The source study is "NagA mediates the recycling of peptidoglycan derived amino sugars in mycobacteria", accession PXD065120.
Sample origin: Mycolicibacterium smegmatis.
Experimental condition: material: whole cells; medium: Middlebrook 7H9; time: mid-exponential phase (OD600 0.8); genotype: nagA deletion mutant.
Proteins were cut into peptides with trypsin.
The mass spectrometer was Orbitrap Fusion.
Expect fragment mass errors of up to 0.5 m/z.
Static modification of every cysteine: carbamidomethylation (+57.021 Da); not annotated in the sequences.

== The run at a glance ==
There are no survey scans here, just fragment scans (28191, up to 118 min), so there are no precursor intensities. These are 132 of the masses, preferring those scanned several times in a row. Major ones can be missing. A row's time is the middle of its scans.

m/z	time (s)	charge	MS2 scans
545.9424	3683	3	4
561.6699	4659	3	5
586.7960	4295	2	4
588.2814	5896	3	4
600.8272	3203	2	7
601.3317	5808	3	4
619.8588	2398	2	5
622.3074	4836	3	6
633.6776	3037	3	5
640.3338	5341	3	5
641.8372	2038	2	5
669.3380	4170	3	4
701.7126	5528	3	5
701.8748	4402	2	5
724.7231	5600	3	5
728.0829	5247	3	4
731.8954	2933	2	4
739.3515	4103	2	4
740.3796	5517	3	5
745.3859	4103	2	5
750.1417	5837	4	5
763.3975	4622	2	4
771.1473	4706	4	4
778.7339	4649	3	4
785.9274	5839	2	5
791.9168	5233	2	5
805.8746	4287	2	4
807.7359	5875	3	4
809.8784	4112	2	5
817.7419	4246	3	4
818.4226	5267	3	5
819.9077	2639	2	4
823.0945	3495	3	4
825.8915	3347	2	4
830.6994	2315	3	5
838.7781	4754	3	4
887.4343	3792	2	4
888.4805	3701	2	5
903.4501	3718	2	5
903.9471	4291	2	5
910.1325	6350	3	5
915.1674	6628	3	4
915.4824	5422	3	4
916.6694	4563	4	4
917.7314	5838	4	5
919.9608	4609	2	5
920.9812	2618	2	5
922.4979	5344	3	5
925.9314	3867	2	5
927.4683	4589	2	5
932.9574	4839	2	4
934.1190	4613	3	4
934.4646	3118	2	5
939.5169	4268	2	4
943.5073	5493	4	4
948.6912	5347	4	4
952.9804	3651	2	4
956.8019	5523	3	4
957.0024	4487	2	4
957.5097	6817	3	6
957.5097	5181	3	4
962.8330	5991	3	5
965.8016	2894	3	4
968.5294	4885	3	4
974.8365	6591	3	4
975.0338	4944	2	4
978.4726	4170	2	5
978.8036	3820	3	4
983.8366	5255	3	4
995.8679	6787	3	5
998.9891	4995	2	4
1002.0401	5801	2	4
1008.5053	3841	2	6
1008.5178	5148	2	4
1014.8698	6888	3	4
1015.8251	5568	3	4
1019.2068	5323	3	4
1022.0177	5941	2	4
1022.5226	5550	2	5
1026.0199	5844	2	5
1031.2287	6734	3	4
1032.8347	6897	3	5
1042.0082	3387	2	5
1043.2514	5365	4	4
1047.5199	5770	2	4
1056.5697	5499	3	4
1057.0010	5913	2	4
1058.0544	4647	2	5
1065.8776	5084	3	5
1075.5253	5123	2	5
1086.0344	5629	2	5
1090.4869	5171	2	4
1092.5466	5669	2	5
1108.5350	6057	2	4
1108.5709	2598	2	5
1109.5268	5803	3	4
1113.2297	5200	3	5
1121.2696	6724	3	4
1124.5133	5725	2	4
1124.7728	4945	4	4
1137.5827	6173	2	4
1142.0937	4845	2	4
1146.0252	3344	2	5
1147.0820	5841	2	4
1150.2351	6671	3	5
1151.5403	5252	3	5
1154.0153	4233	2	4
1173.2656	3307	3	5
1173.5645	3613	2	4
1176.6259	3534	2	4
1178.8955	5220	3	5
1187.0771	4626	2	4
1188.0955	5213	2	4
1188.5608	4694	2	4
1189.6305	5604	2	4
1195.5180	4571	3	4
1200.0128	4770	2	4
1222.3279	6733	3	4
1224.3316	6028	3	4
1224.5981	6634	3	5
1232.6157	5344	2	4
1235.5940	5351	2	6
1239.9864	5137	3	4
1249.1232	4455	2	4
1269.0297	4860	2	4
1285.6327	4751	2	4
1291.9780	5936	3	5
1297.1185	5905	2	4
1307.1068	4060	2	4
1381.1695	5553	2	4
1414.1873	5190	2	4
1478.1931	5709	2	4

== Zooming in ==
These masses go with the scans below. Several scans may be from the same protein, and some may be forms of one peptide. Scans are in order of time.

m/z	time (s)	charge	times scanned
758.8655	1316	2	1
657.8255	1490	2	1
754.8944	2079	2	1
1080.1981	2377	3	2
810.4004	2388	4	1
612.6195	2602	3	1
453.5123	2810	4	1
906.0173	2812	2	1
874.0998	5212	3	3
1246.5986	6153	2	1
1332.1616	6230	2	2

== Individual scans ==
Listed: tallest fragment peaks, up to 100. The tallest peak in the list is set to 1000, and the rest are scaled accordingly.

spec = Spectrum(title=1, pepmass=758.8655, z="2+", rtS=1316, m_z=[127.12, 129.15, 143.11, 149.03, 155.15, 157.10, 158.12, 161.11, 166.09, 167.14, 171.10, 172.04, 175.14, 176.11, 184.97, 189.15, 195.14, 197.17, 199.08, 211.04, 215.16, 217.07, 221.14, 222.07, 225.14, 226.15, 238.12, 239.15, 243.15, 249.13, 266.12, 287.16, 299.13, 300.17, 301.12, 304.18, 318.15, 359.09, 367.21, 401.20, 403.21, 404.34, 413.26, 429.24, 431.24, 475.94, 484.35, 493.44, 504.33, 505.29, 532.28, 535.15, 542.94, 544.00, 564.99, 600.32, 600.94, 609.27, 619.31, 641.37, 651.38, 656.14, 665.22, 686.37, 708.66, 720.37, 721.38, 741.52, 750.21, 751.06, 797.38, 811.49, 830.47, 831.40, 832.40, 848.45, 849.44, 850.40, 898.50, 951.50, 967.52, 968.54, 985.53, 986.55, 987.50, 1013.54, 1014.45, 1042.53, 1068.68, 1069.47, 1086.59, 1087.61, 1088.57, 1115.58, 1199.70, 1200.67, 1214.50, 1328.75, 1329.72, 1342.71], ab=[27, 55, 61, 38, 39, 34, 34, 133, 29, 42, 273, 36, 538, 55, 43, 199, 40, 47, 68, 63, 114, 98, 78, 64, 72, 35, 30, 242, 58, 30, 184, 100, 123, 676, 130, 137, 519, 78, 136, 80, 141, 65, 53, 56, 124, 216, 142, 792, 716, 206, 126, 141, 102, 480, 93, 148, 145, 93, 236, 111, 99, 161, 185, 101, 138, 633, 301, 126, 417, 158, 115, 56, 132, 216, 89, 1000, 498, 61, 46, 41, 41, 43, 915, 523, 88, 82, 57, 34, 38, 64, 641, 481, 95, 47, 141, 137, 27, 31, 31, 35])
Possible peptides: {"TSELTHQTDTVER": "99%"}
From: Phosphoribosylformylglycinamidine synthase subunit PurL (purL, I7GEW9)
Annotated peaks: y(7)+ 848.45 | y(8)+ 985.53 | y(8)++ 493.44 | y(4)+ 504.33 | b(3)-H2O+ 300.17 | y(9)+ 1086.59 | y(6)+ 720.37 | y(1)+ 175.14 | y(8)+ M+1 986.55 | b(3)+ 318.15 | y(7)+ M+1 849.44 | y(9)+ M+1 1087.61 | y(9)++ 544.00 | parent-H2O++ 750.21 | y(6)+ M+1 721.38 | b(2)-H2O+ 171.10 | y(5)+ 619.31 | y(7)-NH3+ 831.40 | y(4)+ M+1 505.29 | b(2)+ 189.15 | y(10)++ 600.32 | y(3)+ or a(4)+ 403.21 | y(10)+ 1199.70 | y(12)++ 708.66 | y(2)+ 304.18 | a(2)+ 161.11 | y(7)-H2O+ 830.47 | b(5)+ 532.28 | b(4)+ 431.24 | b(7)+ 797.38 | a(6)+ 641.37 | y(2)-NH3+ 287.16 | b(6)-H2O+ 651.38 | y(7)-NH3+ M+1 832.40 | b(9)+ 1013.54 | y(9)-NH3+ 1069.47 | b(9)+ M+1 1014.45 | b(4)-H2O+ 413.26 | b(8)+ 898.50 | y(8)-NH3+ 968.54 | y(8)-H2O+ 967.52 | y(9)-H2O+ 1068.68 | b(12)+ 1342.71 | y(1)-NH3+ 158.12 | y(1)-H2O+ 157.10 | y(11)+ 1328.75 | y(11)+ M+1 1329.72

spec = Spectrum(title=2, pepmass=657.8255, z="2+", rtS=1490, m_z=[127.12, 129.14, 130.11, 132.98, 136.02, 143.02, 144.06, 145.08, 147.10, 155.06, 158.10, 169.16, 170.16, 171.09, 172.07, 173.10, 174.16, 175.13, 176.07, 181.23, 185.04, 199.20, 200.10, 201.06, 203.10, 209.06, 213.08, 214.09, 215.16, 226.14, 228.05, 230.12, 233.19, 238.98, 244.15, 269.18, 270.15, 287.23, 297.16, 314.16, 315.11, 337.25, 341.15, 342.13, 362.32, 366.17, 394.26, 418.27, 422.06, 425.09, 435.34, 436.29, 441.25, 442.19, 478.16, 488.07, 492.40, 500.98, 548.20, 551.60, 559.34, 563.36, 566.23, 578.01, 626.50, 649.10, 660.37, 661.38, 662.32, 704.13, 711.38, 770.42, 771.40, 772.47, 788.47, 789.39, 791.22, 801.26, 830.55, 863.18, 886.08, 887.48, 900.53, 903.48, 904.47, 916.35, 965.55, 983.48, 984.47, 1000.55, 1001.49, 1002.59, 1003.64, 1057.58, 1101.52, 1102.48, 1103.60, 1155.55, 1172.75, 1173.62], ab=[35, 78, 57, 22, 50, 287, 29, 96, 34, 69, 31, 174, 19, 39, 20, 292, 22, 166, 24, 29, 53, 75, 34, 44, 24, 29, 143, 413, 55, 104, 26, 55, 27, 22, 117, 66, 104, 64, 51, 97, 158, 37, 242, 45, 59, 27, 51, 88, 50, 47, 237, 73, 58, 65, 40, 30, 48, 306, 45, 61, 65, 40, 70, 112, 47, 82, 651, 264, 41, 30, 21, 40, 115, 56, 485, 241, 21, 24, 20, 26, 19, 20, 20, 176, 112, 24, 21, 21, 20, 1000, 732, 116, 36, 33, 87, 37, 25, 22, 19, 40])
Possible peptides: {"AAATPDQPQPYR": "99%"}
From: Phosphoribosylformylglycinamidine synthase subunit PurL (purL, I7GEW9)
Annotated peaks: y(8)+ 1000.55 | y(8)+ M+1 1001.49 | y(5)+ 660.37 | y(6)+ 788.47 | b(3)+ 214.09 | y(8)++ 500.98 | b(2)+ 143.02 | y(5)+ M+1 661.38 | y(6)+ M+1 789.39 | y(3)+ 435.34 | y(7)+ 903.48 | y(1)+ 175.13 | b(4)+ 315.11 | y(6)-NH3+ 771.40 | y(10)-H2O++ 578.01 | y(7)+ M+1 904.47 | y(3)-NH3+ 418.27 | y(9)+ 1101.52 | parent-H2O++ 649.10 | y(3)+ M+1 436.29 | a(4)+ 287.23 | y(6)-NH3+ M+1 772.47 | b(5)-H2O+ 394.26 | b(4)-H2O+ 297.16 | immonium Y 136.02 | y(4)+ 563.36 | y(6)-H2O+ 770.42 | y(9)+ M+1 1102.48 | y(1)-NH3+ 158.10 | y(10)-NH3+ 1155.55 | y(8)-NH3+ 983.48

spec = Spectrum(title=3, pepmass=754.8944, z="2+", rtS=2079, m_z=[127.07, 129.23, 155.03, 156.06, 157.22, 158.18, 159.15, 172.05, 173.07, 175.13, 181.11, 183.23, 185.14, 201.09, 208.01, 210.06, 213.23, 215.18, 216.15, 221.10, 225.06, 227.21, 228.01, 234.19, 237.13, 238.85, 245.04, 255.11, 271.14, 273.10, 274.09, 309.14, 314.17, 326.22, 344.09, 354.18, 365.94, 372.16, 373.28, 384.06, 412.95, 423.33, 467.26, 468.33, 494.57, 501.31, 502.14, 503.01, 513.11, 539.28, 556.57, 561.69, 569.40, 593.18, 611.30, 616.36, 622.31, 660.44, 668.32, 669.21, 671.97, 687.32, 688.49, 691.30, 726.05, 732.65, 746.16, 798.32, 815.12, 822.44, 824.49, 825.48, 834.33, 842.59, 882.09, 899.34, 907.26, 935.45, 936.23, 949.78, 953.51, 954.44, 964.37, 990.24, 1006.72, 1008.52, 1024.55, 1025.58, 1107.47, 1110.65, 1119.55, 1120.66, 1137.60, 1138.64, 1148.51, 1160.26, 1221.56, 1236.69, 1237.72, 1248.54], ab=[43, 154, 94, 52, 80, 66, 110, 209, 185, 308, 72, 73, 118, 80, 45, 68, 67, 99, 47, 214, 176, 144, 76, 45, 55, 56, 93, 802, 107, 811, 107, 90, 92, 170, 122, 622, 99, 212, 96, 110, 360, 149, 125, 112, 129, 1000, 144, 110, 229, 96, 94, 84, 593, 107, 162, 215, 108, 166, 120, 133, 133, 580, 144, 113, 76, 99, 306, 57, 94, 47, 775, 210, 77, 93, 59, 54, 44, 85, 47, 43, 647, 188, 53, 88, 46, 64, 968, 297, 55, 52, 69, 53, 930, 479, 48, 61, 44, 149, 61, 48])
Possible peptides: {"GNTVLAEHADGGVLR": "99%"}
From: Phosphoribosylformylglycinamidine synthase subunit PurL (purL, I7GEW9)
Annotated peaks: y(5)+ 501.31 | y(10)+ 1024.55 | y(11)+ 1137.60 | b(3)+ 273.10 | b(3)-H2O+ 255.11 | y(8)+ 824.49 | y(9)+ 953.51 | b(4)-H2O+ 354.18 | y(11)++ 569.40 | y(7)+ 687.32 | y(11)+ M+1 1138.64 | y(8)++ 412.95 | y(1)+ 175.13 | parent-H2O++ 746.16 | y(10)+ M+1 1025.58 | y(6)+ 616.36 | b(4)+ 372.16 | y(8)+ M+1 825.48 | b(2)+ 172.05 | y(9)+ M+1 954.44 | y(12)+ 1236.69 | y(7)+ M+1 688.49 | y(5)+ M+1 502.14 | b(5)-H2O+ 467.26 | b(7)-NH3+ 668.32 | y(2)-NH3+ 271.14 | b(6)-NH3+ 539.28 | b(2)-NH3+ 155.03 | a(3)+ 245.04 | y(9)-H2O+ 935.45 | y(11)-H2O+ 1119.55 | b(10)+ 1008.52 | y(12)+ M+1 1237.72 | b(8)+ 822.44 | b(13)+ 1221.56

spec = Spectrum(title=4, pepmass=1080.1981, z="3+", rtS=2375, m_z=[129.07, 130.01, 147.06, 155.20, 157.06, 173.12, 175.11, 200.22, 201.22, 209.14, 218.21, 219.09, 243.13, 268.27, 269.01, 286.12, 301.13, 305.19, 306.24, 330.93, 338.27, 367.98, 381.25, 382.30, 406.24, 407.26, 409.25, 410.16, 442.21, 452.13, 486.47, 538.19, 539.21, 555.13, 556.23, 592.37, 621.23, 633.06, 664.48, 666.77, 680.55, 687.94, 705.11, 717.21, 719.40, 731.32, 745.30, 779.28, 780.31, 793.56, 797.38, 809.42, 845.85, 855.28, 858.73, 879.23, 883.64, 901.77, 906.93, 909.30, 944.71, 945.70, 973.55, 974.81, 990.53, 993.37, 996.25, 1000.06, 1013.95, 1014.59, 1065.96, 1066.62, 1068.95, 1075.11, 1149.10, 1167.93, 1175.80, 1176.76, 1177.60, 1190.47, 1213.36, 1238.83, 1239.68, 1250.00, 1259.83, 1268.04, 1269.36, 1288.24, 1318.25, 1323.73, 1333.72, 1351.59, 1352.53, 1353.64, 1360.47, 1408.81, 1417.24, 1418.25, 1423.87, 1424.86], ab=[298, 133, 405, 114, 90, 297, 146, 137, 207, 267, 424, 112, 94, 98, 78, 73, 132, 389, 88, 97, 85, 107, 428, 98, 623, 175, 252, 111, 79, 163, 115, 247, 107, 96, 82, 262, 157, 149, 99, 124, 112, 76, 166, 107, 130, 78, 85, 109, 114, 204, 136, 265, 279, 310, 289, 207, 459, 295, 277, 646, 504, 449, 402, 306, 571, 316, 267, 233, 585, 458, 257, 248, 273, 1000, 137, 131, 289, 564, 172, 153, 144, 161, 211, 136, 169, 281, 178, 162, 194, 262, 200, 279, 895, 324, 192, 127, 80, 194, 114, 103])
Possible peptides: {"TVAHEGPVYERPVERPECQDALIADTSAK": "99%"}
From: Phosphoribosylformylglycinamidine synthase subunit PurL (purL, I7GEW9)
Annotated peaks: b(16)++ 909.30 | y(4)+ 406.24 | y(27)+++ 1013.95 | y(2)+ 218.21 | y(1)+ 147.06 | y(3)+ 305.19 | y(1)-H2O+ 129.07 | a(2)+ 173.12 | b(20)++ 1175.80 | y(6)+ 592.37 | b(4)+ 409.25 | b(5)+ 538.19 | b(11)+ 1239.68 | b(2)+ 201.22 | y(4)+ M+1 407.26 | y(2)-H2O+ 200.22 | b(5)+ M+1 539.21 | b(25)++ 1417.24

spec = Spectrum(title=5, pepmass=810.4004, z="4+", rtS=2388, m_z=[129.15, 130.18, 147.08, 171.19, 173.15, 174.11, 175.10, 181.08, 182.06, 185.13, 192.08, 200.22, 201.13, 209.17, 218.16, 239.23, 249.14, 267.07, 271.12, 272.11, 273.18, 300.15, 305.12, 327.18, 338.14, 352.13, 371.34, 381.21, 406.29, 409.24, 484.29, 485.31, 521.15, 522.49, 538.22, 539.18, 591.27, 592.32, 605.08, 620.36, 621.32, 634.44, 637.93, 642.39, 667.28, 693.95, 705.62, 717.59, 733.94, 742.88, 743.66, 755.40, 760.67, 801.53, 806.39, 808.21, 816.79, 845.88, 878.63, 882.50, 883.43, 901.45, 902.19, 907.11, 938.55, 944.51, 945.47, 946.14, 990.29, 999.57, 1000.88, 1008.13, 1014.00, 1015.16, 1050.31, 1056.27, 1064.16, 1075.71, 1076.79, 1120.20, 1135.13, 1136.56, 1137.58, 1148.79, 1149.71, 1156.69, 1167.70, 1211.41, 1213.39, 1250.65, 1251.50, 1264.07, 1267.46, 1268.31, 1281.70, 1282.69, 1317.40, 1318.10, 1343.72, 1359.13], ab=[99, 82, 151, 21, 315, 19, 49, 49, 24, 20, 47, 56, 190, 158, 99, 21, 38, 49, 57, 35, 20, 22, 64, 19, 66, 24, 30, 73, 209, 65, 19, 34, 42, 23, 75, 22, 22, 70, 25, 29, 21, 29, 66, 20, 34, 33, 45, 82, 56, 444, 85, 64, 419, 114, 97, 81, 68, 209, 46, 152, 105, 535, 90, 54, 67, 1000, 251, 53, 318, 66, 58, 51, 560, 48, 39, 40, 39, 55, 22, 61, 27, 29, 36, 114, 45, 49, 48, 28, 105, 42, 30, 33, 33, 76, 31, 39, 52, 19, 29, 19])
The same neutral mass as scan 4, at another charge and at about the same time. Recurring here: scan 4's b(2)+, b(4)+, b(5)+, y(1)+, y(2)+, y(3)+, y(4)+ and y(6)+.
Possible peptides: {"TVAHEGPVYERPVERPECQDALIADTSAK": "99%"}
From: Phosphoribosylformylglycinamidine synthase subunit PurL (purL, I7GEW9)
Annotated peaks: y(25)+++ 944.51 | y(24)+++ 901.45 | y(26)+++ 990.29 | a(2)+ 173.15 | y(4)+ 406.29 | b(2)+ 201.13 | y(23)+++ 882.50 | y(1)+ 147.08 | y(8)-NH3+ 801.53 | y(1)-H2O+ 129.15 | y(2)+ 218.16 | y(16)++ 902.19 | b(5)+ 538.22 | y(6)+ 592.32 | b(4)+ 409.24 | y(3)+ 305.12 | b(5)+ M+1 539.18

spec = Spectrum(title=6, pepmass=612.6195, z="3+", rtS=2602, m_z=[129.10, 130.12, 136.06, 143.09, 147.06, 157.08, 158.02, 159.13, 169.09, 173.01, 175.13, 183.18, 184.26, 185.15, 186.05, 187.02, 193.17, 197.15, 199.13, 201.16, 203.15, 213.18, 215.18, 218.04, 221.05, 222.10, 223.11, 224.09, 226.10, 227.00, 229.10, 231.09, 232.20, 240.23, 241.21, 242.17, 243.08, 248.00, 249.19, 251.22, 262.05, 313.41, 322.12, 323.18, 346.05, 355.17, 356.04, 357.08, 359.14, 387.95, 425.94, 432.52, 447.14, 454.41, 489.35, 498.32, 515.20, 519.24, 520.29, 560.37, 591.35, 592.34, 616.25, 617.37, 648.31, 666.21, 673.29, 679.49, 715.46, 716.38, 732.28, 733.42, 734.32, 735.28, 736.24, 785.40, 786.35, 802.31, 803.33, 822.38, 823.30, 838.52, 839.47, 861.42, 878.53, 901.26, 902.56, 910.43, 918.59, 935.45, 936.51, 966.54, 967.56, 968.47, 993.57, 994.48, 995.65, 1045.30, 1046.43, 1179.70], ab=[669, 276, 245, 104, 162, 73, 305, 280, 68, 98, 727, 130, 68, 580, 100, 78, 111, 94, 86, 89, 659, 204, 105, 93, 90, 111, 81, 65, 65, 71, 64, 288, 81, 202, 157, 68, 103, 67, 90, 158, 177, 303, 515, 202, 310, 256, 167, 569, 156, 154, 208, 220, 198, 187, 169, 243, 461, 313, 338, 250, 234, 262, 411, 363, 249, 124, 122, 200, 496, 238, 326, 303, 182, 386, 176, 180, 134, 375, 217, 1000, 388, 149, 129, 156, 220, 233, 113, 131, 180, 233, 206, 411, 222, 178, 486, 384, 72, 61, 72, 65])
Possible peptides: {"AANM[+15.9949]TPAEVLSSESQER": "99%"}
From: Phosphoribosylformylglycinamidine synthase subunit PurL (purL, I7GEW9)
Annotated peaks: y(7)+ 822.38 | y(1)+ 175.13 | y(7)+ M+1 823.30 | y(6)+ 735.28 | b(8)+ 802.31 | y(4)+ 519.24 | y(5)+ 648.31 | y(8)+ 935.45 | b(8)+ M+1 803.33 | y(6)+ M+1 736.24 | y(12)++ 666.21 | b(7)+ 673.29 | b(2)+ 143.09 | y(1)-H2O+ 157.08 | a(3)+ 229.10

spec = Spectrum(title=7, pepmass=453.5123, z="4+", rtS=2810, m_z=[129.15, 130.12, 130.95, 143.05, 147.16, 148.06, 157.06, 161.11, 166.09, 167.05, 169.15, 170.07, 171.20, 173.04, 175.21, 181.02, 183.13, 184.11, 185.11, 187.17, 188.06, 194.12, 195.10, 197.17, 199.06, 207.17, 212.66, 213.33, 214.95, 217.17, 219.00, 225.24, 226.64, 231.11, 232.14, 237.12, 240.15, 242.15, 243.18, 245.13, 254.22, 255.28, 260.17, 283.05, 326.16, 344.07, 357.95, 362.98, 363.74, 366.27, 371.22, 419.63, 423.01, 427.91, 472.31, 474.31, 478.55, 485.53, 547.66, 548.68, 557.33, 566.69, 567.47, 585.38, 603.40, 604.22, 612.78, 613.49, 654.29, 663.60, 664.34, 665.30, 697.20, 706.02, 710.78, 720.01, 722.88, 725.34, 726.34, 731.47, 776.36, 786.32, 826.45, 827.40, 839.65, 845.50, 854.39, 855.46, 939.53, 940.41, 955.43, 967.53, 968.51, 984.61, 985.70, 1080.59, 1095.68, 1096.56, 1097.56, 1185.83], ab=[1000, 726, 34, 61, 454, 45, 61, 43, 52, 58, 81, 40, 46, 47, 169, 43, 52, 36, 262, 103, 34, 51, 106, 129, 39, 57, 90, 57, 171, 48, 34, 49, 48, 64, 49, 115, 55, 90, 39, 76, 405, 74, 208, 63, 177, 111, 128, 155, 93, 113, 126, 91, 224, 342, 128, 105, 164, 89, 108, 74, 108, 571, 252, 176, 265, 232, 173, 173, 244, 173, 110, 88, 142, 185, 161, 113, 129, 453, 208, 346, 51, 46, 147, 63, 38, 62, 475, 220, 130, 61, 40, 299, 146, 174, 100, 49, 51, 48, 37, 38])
Possible peptides: {"LPRPTTGDELKETLLK": "99%"}
From: Phosphoribosylformylglycinamidine synthase subunit PurL (purL, I7GEW9)
Annotated peaks: y(1)-H2O+ 129.15 | y(15)+++ 566.69 | y(1)+ 147.16 | y(6)+ 731.47 | b(9)+ 967.53 | y(5)+ 603.40 | y(7)++ 423.01 | y(2)+ 260.17 | y(5)-H2O+ 585.38 | b(9)+ M+1 968.51 | y(13)++ 722.88 | y(6)++ 366.27 | b(13)++ 720.01 | y(4)+ 474.31 | y(3)++ 187.17 | b(8)++ 419.63 | a(2)+ 183.13 | b(14)++ 776.36 | b(10)+ 1080.59

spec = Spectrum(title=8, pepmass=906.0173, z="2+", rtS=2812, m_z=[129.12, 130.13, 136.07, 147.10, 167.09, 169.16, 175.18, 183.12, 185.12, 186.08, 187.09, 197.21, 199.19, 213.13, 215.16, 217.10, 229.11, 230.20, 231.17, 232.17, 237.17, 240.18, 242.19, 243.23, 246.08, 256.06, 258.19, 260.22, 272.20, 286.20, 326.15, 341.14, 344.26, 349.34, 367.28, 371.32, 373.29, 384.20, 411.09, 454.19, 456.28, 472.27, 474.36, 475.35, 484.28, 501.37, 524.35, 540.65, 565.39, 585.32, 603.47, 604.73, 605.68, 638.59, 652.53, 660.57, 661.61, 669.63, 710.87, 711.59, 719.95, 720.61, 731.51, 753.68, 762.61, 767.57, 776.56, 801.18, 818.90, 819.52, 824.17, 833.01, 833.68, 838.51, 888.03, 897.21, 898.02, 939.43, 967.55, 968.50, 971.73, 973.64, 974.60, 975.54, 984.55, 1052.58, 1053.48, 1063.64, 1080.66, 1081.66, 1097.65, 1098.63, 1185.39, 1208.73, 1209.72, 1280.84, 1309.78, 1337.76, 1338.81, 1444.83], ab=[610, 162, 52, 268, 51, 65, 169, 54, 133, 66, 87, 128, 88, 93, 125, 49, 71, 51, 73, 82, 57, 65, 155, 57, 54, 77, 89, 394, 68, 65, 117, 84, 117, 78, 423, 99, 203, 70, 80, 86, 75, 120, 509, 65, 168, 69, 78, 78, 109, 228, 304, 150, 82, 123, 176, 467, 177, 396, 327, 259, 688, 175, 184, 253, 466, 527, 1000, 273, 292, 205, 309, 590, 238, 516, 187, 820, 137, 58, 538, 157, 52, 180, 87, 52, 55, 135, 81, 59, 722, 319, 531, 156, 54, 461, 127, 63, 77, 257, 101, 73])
The same neutral mass as scan 7, in a different charge state and at about the same time. Shared peaks include that scan's b(10)+, b(13)++, b(14)++, y(1)+, y(2)+, y(4)+, y(5)+ and y(6)+.
Possible peptides: {"LPRPTTGDELKETLLK": "99%"}
From: Phosphoribosylformylglycinamidine synthase subunit PurL (purL, I7GEW9)
Annotated peaks: b(14)++ 776.56 | parent-H2O++ 897.21 | b(10)+ 1080.66 | b(13)++ 719.95 | y(1)-H2O+ 129.12 | b(15)++ 833.01 | b(9)+ 967.55 | b(8)+ 838.51 | y(4)+ 474.36 | b(11)+ 1208.73 | b(3)+ 367.28 | b(12)++ 669.63 | y(2)+ 260.22 | b(10)+ M+1 1081.66 | y(5)+ 603.47 | y(14)++ 801.18 | y(1)+ 147.10 | b(12)+ 1337.76 | y(5)-H2O+ 585.32 | y(3)+ 373.29 | y(6)+ 731.51 | y(8)+ 973.64 | b(9)++ 484.28 | b(9)+ M+1 968.50 | y(2)-H2O+ 242.19 | b(11)+ M+1 1209.72 | b(5)+ 565.39 | b(12)+ M+1 1338.81 | y(8)+ M+1 974.60 | b(3)-H2O+ 349.34 | a(12)+ 1309.78 | y(4)-H2O+ 456.28 | y(13)+ 1444.83 | y(4)+ M+1 475.35 | b(10)-NH3+ 1063.64 | a(2)+ 183.12

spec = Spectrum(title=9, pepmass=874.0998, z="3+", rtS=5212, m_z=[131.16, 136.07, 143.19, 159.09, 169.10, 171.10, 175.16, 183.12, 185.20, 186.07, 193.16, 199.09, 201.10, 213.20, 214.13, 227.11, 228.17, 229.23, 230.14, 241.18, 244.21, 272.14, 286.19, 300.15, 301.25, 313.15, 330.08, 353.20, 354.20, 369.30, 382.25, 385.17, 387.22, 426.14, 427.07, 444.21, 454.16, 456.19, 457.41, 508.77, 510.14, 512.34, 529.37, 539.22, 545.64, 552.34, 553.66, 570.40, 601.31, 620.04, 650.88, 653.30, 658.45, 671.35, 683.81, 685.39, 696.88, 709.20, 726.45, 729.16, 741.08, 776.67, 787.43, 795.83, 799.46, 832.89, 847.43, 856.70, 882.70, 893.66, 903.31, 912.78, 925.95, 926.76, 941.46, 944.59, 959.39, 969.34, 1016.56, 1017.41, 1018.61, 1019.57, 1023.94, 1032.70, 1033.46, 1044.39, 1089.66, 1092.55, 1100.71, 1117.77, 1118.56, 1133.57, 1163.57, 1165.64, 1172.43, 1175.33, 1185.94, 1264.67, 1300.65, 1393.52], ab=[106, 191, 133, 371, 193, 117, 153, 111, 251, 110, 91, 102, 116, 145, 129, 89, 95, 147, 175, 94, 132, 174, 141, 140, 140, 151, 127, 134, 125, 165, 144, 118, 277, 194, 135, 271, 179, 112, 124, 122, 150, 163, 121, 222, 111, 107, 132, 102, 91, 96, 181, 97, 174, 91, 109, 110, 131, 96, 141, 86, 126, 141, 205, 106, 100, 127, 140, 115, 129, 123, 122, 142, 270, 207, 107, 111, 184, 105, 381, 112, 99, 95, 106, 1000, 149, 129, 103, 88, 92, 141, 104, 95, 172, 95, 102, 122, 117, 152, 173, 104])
Possible peptides: {"TGLDGIGGVSVLASETFGGDEGSGPGRK": "99%"}
From: Phosphoribosylformylglycinamidine synthase subunit PurL (purL, I7GEW9)
Annotated peaks: y(22)++ 1032.70 | y(11)+ 1016.56 | b(2)+ 159.09 | b(4)+ 387.22 | b(5)+ 444.21 | y(19)++ 925.95 | y(8)+ 787.43 | y(10)+ 959.39 | b(3)+ 272.14 | y(7)+ 658.45 | y(12)+ 1163.57 | y(13)+ 1264.67 | y(2)-NH3+ 286.19 | y(24)++ 1117.77 | y(16)++ 776.67 | a(3)+ 244.21 | y(18)++ 882.70 | y(17)++ 832.89 | y(15)++ 741.08 | y(4)+ 457.41 | y(25)++ 1175.33 | y(11)+ M+1 1017.41 | y(10)-H2O+ 941.46 | b(8)-H2O+ 653.30 | b(8)+ 671.35 | y(6)+ 601.31

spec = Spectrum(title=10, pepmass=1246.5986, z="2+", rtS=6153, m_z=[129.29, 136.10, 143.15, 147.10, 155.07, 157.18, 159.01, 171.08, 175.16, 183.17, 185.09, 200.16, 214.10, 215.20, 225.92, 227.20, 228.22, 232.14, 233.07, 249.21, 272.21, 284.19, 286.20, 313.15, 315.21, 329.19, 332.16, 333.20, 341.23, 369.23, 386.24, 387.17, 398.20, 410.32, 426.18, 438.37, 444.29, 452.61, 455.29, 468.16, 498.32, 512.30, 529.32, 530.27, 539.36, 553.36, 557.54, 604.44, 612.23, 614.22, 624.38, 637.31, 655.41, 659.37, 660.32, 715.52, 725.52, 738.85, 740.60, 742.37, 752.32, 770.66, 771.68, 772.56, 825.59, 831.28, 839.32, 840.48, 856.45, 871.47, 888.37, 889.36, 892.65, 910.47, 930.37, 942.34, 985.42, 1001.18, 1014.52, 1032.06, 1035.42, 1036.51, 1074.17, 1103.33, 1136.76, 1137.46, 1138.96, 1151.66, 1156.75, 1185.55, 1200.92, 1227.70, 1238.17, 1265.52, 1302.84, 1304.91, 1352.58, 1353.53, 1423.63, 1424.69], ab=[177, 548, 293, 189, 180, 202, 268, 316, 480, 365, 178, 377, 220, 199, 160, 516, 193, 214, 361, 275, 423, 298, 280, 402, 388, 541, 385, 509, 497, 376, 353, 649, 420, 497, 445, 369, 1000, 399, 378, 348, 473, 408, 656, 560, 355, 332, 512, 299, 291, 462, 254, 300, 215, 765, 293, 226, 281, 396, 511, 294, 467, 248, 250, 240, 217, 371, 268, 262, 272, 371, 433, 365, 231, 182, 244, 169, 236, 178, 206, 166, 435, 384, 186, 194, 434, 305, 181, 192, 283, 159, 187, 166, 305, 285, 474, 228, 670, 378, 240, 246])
Against scan 9, this peptide measures about 128.09 Da lighter. Shared peaks include that scan's b(2)+, b(3)+, b(4)+ and b(5)+. Moved by the same mass: scan 9's y(4)+ to 329.19 (y(3)+ here), y(8)+ to 659.37 (y(7)+ here), y(10)+ to 831.28 (y(9)+ here), y(11)+ to 888.37 (y(10)+ here), y(12)+ to 1035.42 (y(11)+ here).
Possible peptides: {"TGLDGIGGVSVLASETFGGDEGSGPGR": "99%"}
From: Phosphoribosylformylglycinamidine synthase subunit PurL (purL, I7GEW9)
Annotated peaks: b(5)+ 444.29 | y(7)+ 659.37 | y(14)+ 1352.58 | a(6)+ 529.32 | b(4)+ 387.17 | y(3)+ 329.19 | y(1)+ 175.16 | b(7)+ 614.22 | b(5)-H2O+ 426.18 | y(11)+ 1035.42 | y(10)+ 888.37 | b(3)+ 272.21 | y(14)+ M+1 1353.53 | b(4)-H2O+ 369.23 | y(9)+ 831.28 | b(6)-H2O+ 539.36 | y(4)+ 386.24 | a(9)+ 742.37 | y(7)+ M+1 660.32 | y(13)+ 1265.52 | b(2)+ 159.01 | y(15)+ M+1 1424.69 | y(15)+ 1423.63 | y(2)-H2O+ 214.10 | y(2)+ 232.14 | y(1)-H2O+ 157.18 | b(14)+ 1227.70

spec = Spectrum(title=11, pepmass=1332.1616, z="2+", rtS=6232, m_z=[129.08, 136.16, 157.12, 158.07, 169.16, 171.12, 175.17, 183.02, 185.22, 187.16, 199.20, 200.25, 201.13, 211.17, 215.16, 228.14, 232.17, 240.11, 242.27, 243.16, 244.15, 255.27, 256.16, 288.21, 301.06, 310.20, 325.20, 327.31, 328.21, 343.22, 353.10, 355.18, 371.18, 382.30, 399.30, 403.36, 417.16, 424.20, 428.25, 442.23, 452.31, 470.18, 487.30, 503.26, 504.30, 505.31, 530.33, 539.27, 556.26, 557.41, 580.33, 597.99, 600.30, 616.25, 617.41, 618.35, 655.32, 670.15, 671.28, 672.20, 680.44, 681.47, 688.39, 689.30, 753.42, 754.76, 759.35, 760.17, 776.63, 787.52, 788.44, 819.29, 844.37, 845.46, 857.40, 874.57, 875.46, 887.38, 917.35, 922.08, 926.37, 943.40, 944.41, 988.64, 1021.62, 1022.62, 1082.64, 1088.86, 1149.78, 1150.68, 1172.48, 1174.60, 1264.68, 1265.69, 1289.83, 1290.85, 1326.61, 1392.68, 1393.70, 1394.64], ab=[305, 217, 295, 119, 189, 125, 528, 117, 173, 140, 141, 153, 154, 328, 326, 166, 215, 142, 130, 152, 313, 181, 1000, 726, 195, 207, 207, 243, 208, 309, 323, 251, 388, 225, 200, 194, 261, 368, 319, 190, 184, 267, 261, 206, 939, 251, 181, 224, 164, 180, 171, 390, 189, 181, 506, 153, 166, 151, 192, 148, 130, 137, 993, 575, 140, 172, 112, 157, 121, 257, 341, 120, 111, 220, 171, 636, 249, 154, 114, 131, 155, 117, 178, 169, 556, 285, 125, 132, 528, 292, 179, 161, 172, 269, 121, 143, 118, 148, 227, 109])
Possible peptides: {"VGVVDQGSDSVEVQDQFSVALSELR": "99%"}
From: Phosphoribosylformylglycinamidine synthase subunit PurL (purL, I7GEW9)
Annotated peaks: b(3)+ 256.16 | y(6)+ 688.39 | y(4)+ 504.30 | y(2)+ 288.21 | y(8)+ 874.57 | y(6)+ M+1 689.30 | y(9)+ 1021.62 | y(10)+ 1149.78 | y(1)+ 175.17 | y(5)+ 617.41 | a(2)+ 129.08 | b(2)+ 157.12 | y(10)+ M+1 1150.68 | y(9)+ M+1 1022.62 | b(5)+ 470.18 | y(4)-NH3+ 487.30 | y(3)+ 417.16 | y(7)+ 787.52 | b(4)+ 355.18 | y(4)+ M+1 505.31 | y(8)+ M+1 875.46 | a(4)+ 327.31 | y(3)-H2O+ 399.30 | a(5)+ 442.23 | b(5)-H2O+ 452.31 | b(12)+ 1172.48 | b(10)+ 944.41 | y(11)+ 1264.68 | b(6)-H2O+ 580.33 | b(9)+ 857.40 | b(7)+ 655.32 | a(3)+ 228.14 | b(10)-H2O+ 926.37 | y(5)+ M+1 618.35 | y(12)+ 1392.68

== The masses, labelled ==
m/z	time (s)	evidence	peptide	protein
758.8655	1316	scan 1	TSELTHQTDTVER	purL
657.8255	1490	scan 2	AAATPDQPQPYR	purL
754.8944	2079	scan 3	GNTVLAEHADGGVLR	purL
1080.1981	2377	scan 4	TVAHEGPVYERPVERPECQDALIADTSAK	purL
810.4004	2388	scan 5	TVAHEGPVYERPVERPECQDALIADTSAK	purL
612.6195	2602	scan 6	AANM[+15.9949]TPAEVLSSESQER	purL
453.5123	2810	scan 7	LPRPTTGDELKETLLK	purL
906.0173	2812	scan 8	LPRPTTGDELKETLLK	purL
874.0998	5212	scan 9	TGLDGIGGVSVLASETFGGDEGSGPGRK	purL
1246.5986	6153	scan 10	TGLDGIGGVSVLASETFGGDEGSGPGR	purL
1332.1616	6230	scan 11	VGVVDQGSDSVEVQDQFSVALSELR	purL

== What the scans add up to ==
- Scans 1, 2, 3, 4, 5, 6, 7, 8, 9, 10 and 11: 9 peptides of Phosphoribosylformylglycinamidine synthase subunit PurL (purL, I7GEW9). These scans cover residues 2-26, 230-257, 323-339, 391-435, 458-472 and 729-753 of its 765 residues.